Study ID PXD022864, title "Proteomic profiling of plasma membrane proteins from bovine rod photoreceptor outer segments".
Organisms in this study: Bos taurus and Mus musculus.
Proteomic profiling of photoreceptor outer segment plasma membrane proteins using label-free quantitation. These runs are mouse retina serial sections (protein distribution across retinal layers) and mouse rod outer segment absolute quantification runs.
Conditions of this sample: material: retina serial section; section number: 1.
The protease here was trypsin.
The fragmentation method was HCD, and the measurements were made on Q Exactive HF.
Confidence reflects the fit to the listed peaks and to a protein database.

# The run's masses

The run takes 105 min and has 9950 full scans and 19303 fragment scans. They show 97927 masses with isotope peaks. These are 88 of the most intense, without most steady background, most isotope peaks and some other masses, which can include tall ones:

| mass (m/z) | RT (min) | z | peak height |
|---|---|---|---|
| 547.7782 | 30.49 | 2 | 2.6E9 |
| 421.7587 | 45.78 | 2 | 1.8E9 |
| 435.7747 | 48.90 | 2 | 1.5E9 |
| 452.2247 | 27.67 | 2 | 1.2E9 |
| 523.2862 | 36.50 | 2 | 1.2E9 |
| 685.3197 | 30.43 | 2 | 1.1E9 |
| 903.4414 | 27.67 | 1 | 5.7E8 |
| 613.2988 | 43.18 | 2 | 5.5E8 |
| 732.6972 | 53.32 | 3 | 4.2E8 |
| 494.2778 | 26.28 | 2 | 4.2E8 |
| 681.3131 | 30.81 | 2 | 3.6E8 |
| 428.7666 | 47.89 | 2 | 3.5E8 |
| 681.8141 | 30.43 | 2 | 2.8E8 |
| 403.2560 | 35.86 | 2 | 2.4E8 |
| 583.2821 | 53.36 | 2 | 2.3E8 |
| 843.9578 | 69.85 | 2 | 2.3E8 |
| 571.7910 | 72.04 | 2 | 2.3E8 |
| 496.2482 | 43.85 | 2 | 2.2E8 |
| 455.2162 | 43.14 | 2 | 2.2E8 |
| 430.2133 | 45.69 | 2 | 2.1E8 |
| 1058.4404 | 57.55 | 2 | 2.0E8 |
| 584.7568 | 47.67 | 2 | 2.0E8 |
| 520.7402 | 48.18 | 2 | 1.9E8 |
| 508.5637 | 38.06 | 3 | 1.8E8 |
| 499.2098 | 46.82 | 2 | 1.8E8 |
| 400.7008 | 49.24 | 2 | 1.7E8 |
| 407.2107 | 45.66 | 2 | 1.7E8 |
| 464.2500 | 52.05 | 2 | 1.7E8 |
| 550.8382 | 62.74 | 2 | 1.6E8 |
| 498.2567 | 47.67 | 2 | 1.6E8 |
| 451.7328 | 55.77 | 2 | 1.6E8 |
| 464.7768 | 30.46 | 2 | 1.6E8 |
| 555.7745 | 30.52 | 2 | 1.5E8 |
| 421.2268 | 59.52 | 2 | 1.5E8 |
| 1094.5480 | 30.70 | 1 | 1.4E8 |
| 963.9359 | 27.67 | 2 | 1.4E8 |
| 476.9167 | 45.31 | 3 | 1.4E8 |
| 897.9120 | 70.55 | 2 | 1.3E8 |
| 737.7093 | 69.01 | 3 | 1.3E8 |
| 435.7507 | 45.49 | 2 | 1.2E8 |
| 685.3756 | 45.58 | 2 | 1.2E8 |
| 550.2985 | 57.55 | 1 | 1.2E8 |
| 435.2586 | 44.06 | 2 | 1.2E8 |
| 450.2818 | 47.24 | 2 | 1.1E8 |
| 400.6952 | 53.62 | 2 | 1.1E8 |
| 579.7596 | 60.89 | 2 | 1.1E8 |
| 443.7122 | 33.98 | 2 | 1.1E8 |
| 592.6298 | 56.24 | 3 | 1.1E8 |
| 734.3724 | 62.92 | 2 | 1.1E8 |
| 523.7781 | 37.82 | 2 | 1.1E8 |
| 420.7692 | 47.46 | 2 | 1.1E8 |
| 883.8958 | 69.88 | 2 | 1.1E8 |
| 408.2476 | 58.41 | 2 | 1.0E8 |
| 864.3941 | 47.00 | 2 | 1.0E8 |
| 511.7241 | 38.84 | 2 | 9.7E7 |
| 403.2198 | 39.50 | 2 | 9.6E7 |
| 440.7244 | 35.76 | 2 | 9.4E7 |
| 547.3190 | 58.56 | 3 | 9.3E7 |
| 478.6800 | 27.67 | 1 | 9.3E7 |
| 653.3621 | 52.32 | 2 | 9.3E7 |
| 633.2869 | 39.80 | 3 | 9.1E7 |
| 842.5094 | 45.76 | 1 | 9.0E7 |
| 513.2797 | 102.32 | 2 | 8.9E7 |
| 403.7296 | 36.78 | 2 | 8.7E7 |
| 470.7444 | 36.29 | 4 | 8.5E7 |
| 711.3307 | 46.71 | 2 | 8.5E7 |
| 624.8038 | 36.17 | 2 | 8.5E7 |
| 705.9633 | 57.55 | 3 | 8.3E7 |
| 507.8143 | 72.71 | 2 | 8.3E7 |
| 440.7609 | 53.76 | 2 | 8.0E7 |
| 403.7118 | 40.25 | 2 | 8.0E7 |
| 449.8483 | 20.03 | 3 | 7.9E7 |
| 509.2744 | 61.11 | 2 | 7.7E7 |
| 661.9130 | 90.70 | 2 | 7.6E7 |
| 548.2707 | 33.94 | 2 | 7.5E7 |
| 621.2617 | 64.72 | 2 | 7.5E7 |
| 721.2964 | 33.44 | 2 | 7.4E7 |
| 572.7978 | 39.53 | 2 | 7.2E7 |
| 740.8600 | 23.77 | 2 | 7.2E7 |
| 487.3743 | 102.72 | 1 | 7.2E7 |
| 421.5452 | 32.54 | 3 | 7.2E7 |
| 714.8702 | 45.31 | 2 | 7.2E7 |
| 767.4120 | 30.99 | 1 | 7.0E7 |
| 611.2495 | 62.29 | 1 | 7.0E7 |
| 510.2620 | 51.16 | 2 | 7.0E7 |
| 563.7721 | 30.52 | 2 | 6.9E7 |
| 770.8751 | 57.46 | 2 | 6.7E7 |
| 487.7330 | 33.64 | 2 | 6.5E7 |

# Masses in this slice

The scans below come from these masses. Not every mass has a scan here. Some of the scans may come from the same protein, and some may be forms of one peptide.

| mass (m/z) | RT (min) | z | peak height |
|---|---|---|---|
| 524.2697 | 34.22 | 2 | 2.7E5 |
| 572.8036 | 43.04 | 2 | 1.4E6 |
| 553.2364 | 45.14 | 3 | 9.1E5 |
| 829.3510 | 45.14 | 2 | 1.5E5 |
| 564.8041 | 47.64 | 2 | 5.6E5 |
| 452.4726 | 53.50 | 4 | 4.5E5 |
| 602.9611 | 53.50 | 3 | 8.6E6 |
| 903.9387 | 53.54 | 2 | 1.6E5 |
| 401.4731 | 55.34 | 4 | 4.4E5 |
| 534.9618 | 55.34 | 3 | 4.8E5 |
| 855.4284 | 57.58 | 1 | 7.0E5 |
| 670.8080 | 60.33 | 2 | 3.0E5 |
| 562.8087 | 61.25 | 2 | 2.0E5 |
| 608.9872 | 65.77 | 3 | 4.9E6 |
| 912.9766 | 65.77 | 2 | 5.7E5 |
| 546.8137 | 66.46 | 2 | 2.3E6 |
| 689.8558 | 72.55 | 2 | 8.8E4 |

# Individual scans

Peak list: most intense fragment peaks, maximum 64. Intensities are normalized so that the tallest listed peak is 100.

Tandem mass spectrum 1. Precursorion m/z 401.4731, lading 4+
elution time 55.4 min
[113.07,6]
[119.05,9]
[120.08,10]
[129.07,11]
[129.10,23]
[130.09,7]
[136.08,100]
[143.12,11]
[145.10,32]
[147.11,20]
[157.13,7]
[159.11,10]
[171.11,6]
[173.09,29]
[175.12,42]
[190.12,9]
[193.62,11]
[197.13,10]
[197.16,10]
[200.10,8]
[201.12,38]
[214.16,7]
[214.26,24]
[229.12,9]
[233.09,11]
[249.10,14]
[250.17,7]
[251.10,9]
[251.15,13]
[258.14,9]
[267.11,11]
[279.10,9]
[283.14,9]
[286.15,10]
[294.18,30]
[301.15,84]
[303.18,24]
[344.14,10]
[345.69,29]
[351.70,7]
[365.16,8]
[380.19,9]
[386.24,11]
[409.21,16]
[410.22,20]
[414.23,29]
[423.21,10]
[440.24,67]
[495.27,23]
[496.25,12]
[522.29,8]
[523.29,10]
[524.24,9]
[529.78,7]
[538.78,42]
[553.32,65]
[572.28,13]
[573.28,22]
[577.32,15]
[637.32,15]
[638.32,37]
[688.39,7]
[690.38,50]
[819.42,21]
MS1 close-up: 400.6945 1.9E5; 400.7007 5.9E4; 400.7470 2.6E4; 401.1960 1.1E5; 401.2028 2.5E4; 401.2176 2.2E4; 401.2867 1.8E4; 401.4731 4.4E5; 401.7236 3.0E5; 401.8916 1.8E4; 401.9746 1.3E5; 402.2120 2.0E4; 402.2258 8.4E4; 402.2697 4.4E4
Match: TAQIISGLEHLHQR [0.99]
From: Rhodopsin kinase GRK1 (Grk1, Q9WVL4)
Ion assignments: {"b3+": 301.15, "y3+": 440.24, "y4+": 553.32, "y5+": 690.38, "y1+": 175.12, "y9++": 538.78, "IS internal": 201.12, "a2+": 145.10, "b2+": 173.09, "y5++": 345.69, "b4+": 414.23, "y2+": 303.18, "y8++": 495.27, "y6+": 819.42, "y6++": 410.22, "EH-H2O internal": 249.10, "HL internal": 251.15, "EH internal": 267.11, "a4+": 386.24, "GL-CO internal": 143.12, "y2-NH3+": 286.15, "y3-NH3+": 423.21, "LEH internal": 380.19, "b3-H2O+": 283.14, "ISG internal": 258.14, "AQ internal": 200.10, "y9-H2O++": 529.78, "GL internal": 171.11}

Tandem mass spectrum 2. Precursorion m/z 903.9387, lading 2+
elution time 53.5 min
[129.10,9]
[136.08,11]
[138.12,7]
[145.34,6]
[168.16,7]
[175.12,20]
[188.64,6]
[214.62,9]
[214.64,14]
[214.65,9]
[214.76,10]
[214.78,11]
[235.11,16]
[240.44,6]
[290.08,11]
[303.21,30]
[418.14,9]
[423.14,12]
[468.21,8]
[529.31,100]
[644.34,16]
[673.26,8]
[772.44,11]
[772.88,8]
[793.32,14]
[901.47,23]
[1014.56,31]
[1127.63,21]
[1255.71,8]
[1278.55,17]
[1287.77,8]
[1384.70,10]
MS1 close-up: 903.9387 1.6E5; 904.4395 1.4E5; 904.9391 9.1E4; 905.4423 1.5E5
Match: DFC[Carbamidomethyl]EQLLEKDPEKR [0.99]
From: Rhodopsin kinase GRK1 (Grk1, Q9WVL4)
Ion assignments: {"y4+": 529.31, "y8+": 1014.56, "y2+": 303.21, "y7+": 901.47, "y9+": 1127.63, "y1+": 175.12, "b10+": 1278.55, "a2+": 235.11, "y5+": 644.34, "b6+": 793.32, "b3+": 423.14, "y6+": 772.44, "C[Carbamidomethyl]E internal": 290.08, "C[Carbamidomethyl]EQ internal": 418.14, "y10+": 1255.71, "y12++": 772.88}

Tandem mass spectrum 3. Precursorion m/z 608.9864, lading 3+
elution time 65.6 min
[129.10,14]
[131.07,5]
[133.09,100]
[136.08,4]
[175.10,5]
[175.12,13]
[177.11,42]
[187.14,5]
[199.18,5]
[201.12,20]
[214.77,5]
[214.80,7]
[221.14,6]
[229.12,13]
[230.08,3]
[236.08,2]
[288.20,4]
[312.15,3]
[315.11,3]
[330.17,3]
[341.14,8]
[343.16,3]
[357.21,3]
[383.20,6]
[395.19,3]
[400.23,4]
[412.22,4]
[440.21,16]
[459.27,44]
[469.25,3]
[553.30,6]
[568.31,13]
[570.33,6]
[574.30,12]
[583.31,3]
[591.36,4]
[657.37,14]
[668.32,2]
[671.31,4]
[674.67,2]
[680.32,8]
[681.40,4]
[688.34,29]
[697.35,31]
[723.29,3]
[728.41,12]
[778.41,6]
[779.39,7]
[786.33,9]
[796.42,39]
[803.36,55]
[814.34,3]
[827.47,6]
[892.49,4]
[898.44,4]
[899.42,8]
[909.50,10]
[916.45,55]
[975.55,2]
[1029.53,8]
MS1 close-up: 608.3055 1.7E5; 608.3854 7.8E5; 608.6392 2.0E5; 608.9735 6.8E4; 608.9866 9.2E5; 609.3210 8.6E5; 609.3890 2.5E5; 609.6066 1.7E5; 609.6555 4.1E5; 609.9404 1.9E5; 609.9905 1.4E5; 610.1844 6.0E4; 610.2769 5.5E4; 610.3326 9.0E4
Match: DLKPENVLLDNDGNIR [0.99]
From: Rhodopsin kinase GRK1 (Grk1, Q9WVL4)
Ion assignments: {"y7+": 803.36, "y8+": 916.45, "y4+": 459.27, "b7+": 796.42, "b6+": 697.35, "y6+": 688.34, "a2+": 201.12, "PENV internal": 440.21, "b2+": 229.12, "y1+": 175.12, "y5+": 574.30, "b8+": 909.50, "y7-NH3+": 786.33, "y8-NH3+": 899.42, "b6-NH3+": 680.32, "PEN internal": 341.14, "y9+": 1029.53, "b7-NH3+": 779.39, "b7-H2O+": 778.41, "PENVL internal": 553.30, "y8-H2O+": 898.44, "y2+": 288.20, "y6-NH3+": 671.31, "b3+": 357.21, "b5+": 583.31}

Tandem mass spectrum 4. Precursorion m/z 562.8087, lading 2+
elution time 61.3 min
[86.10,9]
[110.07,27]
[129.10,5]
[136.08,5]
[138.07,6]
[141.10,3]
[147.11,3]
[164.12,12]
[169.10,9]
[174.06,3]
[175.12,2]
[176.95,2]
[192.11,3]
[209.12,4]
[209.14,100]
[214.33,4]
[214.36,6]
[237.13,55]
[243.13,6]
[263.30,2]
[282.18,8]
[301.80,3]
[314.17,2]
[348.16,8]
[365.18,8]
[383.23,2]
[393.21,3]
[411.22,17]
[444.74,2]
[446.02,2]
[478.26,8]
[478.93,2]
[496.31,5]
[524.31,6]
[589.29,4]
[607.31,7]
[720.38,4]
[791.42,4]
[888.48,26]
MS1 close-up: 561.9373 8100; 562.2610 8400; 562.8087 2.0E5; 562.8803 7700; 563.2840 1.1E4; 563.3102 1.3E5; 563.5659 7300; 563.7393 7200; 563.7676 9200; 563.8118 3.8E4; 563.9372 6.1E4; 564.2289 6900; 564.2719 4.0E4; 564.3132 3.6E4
Match: HVPALELW[Dioxidation]K [0.90]
From: Rhodopsin kinase GRK1 (Grk1, Q9WVL4)
Ion assignments: {"a2+": 209.14, "b2+": 237.13, "immonium H": 110.07, "y7+": 888.48, "PALE internal": 411.22, "immonium L/I": 86.10, "PA internal": 169.10, "PAL internal": 282.18, "y3+": 478.26, "y2-NH3+": 348.16, "y2+": 365.18, "y4+": 607.31, "LE internal": 243.13, "PALEL internal": 524.31, "y1-H2O+": 129.10, "y6+": 791.42, "y5+": 720.38, "y4-H2O+": 589.29, "PA-CO internal": 141.10, "y1+": 147.11, "y7++": 444.74, "ALE internal": 314.17}

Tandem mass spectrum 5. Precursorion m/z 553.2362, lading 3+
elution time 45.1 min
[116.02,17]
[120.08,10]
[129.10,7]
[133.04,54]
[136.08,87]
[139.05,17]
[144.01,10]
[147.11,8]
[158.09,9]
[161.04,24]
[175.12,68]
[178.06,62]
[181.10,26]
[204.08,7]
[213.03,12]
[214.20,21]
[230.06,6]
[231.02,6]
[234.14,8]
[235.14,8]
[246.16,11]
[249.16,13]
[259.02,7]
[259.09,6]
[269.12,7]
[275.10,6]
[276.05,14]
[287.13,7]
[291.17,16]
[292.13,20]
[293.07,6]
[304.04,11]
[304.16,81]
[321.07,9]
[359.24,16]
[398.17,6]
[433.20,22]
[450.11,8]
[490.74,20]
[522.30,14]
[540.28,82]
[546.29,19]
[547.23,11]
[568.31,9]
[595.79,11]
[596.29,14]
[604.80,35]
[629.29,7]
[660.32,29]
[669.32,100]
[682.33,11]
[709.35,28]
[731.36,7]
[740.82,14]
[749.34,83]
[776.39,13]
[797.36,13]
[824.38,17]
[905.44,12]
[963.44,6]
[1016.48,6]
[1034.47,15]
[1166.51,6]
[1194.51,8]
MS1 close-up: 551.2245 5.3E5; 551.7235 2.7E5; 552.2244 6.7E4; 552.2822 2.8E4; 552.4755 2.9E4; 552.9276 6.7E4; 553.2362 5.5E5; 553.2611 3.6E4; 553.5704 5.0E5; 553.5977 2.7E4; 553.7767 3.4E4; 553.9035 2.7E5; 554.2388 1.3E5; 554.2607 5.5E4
Match: C[Carbamidomethyl]C[Carbamidomethyl]EEVRDYIEER [0.99]
From: Guanine nucleotide-binding protein G(T) subunit gamma-T1 (Gngt1, Q61012)
Ion assignments: {"y10++": 669.32, "immonium Y": 136.08, "y11++": 749.34, "y8++": 540.28, "y2+": 304.16, "y1+": 175.12, "a1+": 133.04, "y9++": 604.80, "y10-H2O++": 660.32, "y5+": 709.35, "y3+": 433.20, "y7++": 490.74, "y4+": 546.29, "y6+": 824.38, "y9-NH3++": 596.29, "y11-NH3++": 740.82, "y9-H2O++": 595.79, "prec-H2O+++": 547.23, "y1-NH3+": 158.09, "b2+": 321.07, "b3+": 450.11, "y2-NH3+": 287.13, "EE internal": 259.09, "a2+": 293.07, "y7-NH3+": 963.44}

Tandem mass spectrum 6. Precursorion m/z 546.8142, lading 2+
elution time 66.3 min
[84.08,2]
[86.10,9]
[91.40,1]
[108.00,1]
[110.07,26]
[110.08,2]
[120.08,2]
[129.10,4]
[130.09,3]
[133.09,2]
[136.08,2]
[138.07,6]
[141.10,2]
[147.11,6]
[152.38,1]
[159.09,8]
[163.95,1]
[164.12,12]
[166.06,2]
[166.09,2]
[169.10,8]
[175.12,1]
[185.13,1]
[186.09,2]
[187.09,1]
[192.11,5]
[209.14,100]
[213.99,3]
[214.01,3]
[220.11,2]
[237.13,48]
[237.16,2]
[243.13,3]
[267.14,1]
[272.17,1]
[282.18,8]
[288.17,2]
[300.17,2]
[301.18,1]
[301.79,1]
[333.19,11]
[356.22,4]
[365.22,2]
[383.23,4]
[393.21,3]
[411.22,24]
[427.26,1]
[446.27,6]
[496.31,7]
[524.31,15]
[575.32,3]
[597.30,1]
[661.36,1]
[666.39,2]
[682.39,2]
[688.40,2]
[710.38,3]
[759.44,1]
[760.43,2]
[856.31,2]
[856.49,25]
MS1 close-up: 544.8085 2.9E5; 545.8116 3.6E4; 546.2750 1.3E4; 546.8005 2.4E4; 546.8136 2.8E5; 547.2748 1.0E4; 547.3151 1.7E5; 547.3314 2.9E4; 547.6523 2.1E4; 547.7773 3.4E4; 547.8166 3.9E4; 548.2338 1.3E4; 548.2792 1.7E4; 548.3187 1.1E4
Against scan 4, the neutral mass is about 31.99 Da lighter. Shared peaks include scan 4's b2+ and y1+. Moved by the same mass: scan 4's y2+ to 333.19, y3+ to 446.27, y4+ to 575.32, y5+ to 688.40, y6+ to 759.44.
Match: HVPALELWK [0.99]
From: Rhodopsin kinase GRK1 (Grk1, Q9WVL4)
Ion assignments: {"a2+": 209.14, "b2+": 237.13, "immonium H": 110.07, "y7+": 856.49, "PALE internal": 411.22, "PALEL internal": 524.31, "y2+": 333.19, "immonium L/I": 86.10, "immonium W": 159.09, "PA internal": 169.10, "PAL internal": 282.18, "y3+": 446.27, "y1+": 147.11, "y1-H2O+": 129.10, "LEL internal": 356.22, "y1-NH3+": 130.09, "PALELW internal": 710.38, "LE internal": 243.13, "y4+": 575.32, "immonium K-NH3": 84.08, "y5+": 688.40, "LW internal": 300.17, "PA-CO internal": 141.10, "b7+": 760.43, "y6+": 759.44, "LW-CO internal": 272.17, "AL internal": 185.13, "ALEL internal": 427.26}

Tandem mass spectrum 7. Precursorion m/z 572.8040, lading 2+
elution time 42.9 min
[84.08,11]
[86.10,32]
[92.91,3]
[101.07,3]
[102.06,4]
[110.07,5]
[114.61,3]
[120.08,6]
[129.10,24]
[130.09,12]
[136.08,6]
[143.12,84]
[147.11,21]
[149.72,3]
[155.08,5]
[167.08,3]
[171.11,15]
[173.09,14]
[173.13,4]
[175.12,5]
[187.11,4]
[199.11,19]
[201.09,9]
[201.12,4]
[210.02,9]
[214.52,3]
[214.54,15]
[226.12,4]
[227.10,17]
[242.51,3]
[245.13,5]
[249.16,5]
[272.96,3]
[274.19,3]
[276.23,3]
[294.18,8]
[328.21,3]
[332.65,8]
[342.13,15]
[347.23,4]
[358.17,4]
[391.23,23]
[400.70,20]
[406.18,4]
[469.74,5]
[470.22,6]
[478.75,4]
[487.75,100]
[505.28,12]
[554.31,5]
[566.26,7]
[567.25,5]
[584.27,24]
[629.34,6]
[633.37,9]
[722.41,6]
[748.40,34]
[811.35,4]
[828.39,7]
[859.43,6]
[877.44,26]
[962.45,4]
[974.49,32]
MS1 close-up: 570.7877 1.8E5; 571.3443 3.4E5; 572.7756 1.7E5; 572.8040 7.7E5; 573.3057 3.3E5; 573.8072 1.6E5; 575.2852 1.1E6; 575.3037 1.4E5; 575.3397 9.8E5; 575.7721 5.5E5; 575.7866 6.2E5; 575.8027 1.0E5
Match: GIPEDKNPFK [0.99]
From: Guanine nucleotide-binding protein G(T) subunit gamma-T1 (Gngt1, Q61012) (or a close relative)
Ion assignments: {"y8++": 487.75, "a2+": 143.12, "y6+": 748.40, "immonium L/I": 86.10, "y8+": 974.49, "y7+": 877.44, "y1-H2O+": 129.10, "PEDKN internal": 584.27, "y3+": 391.23, "y1+": 147.11, "PE-CO internal": 199.11, "PE internal": 227.10, "b2+": 171.11, "PED internal": 342.13, "y1-NH3+": 130.09, "y4+": 505.28, "immonium K-NH3": 84.08, "y5+": 633.37, "y2+": 294.18, "PEDK internal": 470.22, "y7-H2O+": 859.43, "immonium F": 120.08, "PF internal": 245.13, "y8-H2O++": 478.75, "DKN internal": 358.17, "immonium E": 102.06}

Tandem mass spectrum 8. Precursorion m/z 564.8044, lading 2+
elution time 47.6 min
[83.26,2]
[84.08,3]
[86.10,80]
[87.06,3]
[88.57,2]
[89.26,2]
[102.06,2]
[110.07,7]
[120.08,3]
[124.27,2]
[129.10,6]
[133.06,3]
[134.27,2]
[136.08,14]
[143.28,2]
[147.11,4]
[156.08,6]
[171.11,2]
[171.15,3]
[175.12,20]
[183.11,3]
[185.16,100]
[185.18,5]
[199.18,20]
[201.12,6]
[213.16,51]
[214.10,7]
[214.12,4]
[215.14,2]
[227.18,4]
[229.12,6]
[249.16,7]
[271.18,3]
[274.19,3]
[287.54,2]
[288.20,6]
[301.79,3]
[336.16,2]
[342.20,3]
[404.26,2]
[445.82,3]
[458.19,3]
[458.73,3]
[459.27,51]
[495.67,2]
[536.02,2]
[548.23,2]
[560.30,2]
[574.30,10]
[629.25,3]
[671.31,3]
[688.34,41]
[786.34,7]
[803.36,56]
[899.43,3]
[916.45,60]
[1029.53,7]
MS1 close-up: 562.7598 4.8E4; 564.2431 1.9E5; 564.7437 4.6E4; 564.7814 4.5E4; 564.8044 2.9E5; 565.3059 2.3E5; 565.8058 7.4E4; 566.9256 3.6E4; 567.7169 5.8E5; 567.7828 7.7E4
Against scan 3, the neutral mass is about 696.34 Da lighter. Recurring here: that scan's y1+, y2+, y4+, y5+, y6+, y7+, y8+ and y9+. Moved by the same mass: scan 3's b8+ to 213.16 (b2+ here).
Match: VLLDNDGNIR [0.99]
From: Rhodopsin kinase GRK1 (Grk1, Q9WVL4)
Ion assignments: {"a2+": 185.16, "immonium L/I": 86.10, "y8+": 916.45, "y7+": 803.36, "b2+": 213.16, "y4+": 459.27, "y6+": 688.34, "y1+": 175.12, "LL-CO internal": 199.18, "y5+": 574.30, "y7-NH3+": 786.34, "y9+": 1029.53, "y2+": 288.20, "LD internal": 229.12, "LD-CO internal": 201.12, "LL internal": 227.18, "y8-NH3+": 899.43, "y6-NH3+": 671.31, "LLD internal": 342.20, "y2-NH3+": 271.18, "LDND internal": 458.19, "immonium N": 87.06, "y8++": 458.73, "y6-NH3++": 336.16}

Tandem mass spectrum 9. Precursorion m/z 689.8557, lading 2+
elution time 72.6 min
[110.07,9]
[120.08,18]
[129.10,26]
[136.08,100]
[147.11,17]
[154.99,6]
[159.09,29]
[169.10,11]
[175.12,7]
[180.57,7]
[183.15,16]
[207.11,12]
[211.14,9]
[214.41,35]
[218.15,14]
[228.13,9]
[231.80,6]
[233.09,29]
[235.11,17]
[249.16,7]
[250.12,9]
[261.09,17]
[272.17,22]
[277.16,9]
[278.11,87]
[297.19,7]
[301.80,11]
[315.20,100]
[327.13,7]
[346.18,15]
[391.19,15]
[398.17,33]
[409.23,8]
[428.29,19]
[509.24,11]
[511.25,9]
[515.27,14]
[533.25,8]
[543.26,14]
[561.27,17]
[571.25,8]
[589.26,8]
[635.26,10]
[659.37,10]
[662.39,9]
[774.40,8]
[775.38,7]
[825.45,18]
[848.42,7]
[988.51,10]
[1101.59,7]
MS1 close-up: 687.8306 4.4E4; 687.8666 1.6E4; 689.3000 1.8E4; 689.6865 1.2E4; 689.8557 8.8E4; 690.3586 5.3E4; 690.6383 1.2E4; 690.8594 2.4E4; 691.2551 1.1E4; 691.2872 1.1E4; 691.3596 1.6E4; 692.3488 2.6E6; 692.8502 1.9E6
Match: YNLYYAYLPAK [0.99]
From: Mechanosensitive cation channel TMEM63B (Tmem63b, Q3TWI9)
Ion assignments: {"immonium Y": 136.08, "y3+": 315.20, "b2+": 278.11, "YYA internal": 398.17, "y1-H2O+": 129.10, "y4+": 428.29, "y7+": 825.45, "b2-NH3+": 261.09, "y1+": 147.11, "YA internal": 235.11, "LP-CO internal": 183.15, "b3+": 391.19, "y2+": 218.15, "YA-CO internal": 207.11, "PA internal": 169.10, "y8+": 988.51, "LP internal": 211.14, "a2+": 250.12, "LYYA internal": 511.25, "LY internal": 277.16, "NL internal": 228.13, "y6+": 662.39, "LY-CO internal": 249.16, "y9+": 1101.59, "y3-H2O+": 297.19, "YY internal": 327.13}

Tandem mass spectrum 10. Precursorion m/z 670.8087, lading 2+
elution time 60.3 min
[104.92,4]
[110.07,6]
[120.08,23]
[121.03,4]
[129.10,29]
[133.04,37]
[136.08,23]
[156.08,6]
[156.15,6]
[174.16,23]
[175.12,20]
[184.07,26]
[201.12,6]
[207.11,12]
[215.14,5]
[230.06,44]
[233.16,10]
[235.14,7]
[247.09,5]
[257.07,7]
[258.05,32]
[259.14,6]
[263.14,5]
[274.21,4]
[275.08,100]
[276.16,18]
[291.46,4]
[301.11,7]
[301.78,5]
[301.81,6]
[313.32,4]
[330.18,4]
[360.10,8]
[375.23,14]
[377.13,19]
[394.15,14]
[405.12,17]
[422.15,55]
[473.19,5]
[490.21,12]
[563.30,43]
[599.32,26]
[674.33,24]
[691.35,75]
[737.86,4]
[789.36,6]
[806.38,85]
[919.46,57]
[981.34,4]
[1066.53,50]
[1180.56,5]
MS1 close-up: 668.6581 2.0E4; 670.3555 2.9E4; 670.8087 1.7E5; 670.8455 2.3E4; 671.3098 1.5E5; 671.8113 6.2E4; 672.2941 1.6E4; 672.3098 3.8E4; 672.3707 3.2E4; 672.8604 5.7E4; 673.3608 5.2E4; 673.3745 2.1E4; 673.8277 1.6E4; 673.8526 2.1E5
Match: C[Carbamidomethyl]NFLDQGMVTR [0.99]
From: Rhodopsin kinase GRK1 (Grk1, Q9WVL4)
Ion assignments: {"b2+": 275.08, "y7+": 806.38, "y6+": 691.35, "y8+": 919.46, "b3+": 422.15, "y9+": 1066.53, "y5+": 563.30, "a1+": 133.04, "b2-NH3+": 258.05, "y6-NH3+": 674.33, "immonium F": 120.08, "y1+": 175.12, "y2+": 276.16, "b3-NH3+": 405.12, "a3+": 394.15, "y3+": 375.23, "b2-H2O+": 257.07, "DQG internal": 301.11, "y2-NH3+": 259.14, "y7-NH3+": 789.36, "VT internal": 201.12, "a2+": 247.09, "y10+": 1180.56}

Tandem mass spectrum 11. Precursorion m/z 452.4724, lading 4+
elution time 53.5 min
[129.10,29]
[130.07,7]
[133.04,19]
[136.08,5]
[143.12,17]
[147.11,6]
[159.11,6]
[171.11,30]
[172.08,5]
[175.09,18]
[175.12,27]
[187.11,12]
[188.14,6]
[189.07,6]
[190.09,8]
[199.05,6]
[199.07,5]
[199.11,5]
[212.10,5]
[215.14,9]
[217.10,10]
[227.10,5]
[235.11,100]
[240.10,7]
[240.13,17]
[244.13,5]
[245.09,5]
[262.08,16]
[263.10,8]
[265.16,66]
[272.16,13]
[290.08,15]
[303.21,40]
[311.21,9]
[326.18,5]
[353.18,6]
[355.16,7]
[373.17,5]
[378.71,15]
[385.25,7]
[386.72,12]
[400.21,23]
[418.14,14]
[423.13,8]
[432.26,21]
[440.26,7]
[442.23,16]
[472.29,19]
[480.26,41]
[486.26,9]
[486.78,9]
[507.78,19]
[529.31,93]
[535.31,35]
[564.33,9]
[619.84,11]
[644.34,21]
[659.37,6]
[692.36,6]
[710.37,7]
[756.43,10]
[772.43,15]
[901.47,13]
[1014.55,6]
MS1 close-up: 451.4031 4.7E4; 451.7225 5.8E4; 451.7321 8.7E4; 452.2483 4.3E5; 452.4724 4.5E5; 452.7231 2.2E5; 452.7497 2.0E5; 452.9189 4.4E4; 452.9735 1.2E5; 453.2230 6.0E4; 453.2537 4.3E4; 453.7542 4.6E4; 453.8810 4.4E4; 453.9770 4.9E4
The same neutral mass as scan 2, at another charge and at about the same time. The peaks in common include that scan's b3+, y1+, y2+, y4+, y5+, y6+, y7+ and y8+.
Match: DFC[Carbamidomethyl]EQLLEKDPEKR [0.99]
From: Rhodopsin kinase GRK1 (Grk1, Q9WVL4)
Ion assignments: {"a2+": 235.11, "y4+": 529.31, "y4++": 265.16, "y2+": 303.21, "y1+": 175.12, "y5+": 644.34, "y3+": 432.26, "immonium C(cam)": 133.04, "y8++": 507.78, "C[Carbamidomethyl]E-CO internal": 262.08, "y7-H2O++": 442.23, "y6+": 772.43, "C[Carbamidomethyl]E internal": 290.08, "C[Carbamidomethyl]EQ internal": 418.14, "y7+": 901.47, "y6++": 386.72, "y10-NH3++": 619.84, "LEKD internal": 486.26, "y9++": 564.33, "b3+": 423.13, "b2+": 263.10, "EKD-H2O internal": 355.16, "y8+": 1014.55, "PE internal": 227.10, "KD internal": 244.13, "PE-CO internal": 199.11, "b2-H2O+": 245.09, "EKD internal": 373.17}

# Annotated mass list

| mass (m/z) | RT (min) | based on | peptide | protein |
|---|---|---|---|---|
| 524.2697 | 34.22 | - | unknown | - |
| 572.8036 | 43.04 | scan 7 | GIPEDKNPFK | Gngt1 (or a close relative) |
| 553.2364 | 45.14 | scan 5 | C[Carbamidomethyl]C[Carbamidomethyl]EEVRDYIEER | Gngt1 |
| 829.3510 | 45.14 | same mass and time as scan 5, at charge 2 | C[Carbamidomethyl]C[Carbamidomethyl]EEVRDYIEER | Gngt1 |
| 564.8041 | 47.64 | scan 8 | VLLDNDGNIR | Grk1 |
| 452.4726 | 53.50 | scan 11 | DFC[Carbamidomethyl]EQLLEKDPEKR | Grk1 |
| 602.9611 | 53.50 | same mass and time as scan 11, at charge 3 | DFC[Carbamidomethyl]EQLLEKDPEKR | Grk1 |
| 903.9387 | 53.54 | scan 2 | DFC[Carbamidomethyl]EQLLEKDPEKR | Grk1 |
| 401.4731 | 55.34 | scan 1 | TAQIISGLEHLHQR | Grk1 |
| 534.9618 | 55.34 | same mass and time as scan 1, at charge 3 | TAQIISGLEHLHQR | Grk1 |
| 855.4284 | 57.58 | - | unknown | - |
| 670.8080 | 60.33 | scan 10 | C[Carbamidomethyl]NFLDQGMVTR | Grk1 |
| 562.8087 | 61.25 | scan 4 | HVPALELW[Dioxidation]K | Grk1 |
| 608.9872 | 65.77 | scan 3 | DLKPENVLLDNDGNIR | Grk1 |
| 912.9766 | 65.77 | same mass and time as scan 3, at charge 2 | DLKPENVLLDNDGNIR | Grk1 |
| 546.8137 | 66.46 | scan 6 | HVPALELWK | Grk1 |
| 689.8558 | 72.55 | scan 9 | YNLYYAYLPAK | Tmem63b |

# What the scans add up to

- Scans 1, 2, 3, 4, 6, 8, 10 and 11: 6 peptides of Rhodopsin kinase GRK1 (Grk1, Q9WVL4). These scans cover residues 82-90, 123-133, 298-311, 317-332 and 425-438 of its 564 residues.
- Scans 5 and 7: 2 peptides of Guanine nucleotide-binding protein G(T) subunit gamma-T1 (Gngt1, Q61012). These scans cover residues 36-47 and 56-65 of its 74 residues. 1 of the peptides could also come from a close relative.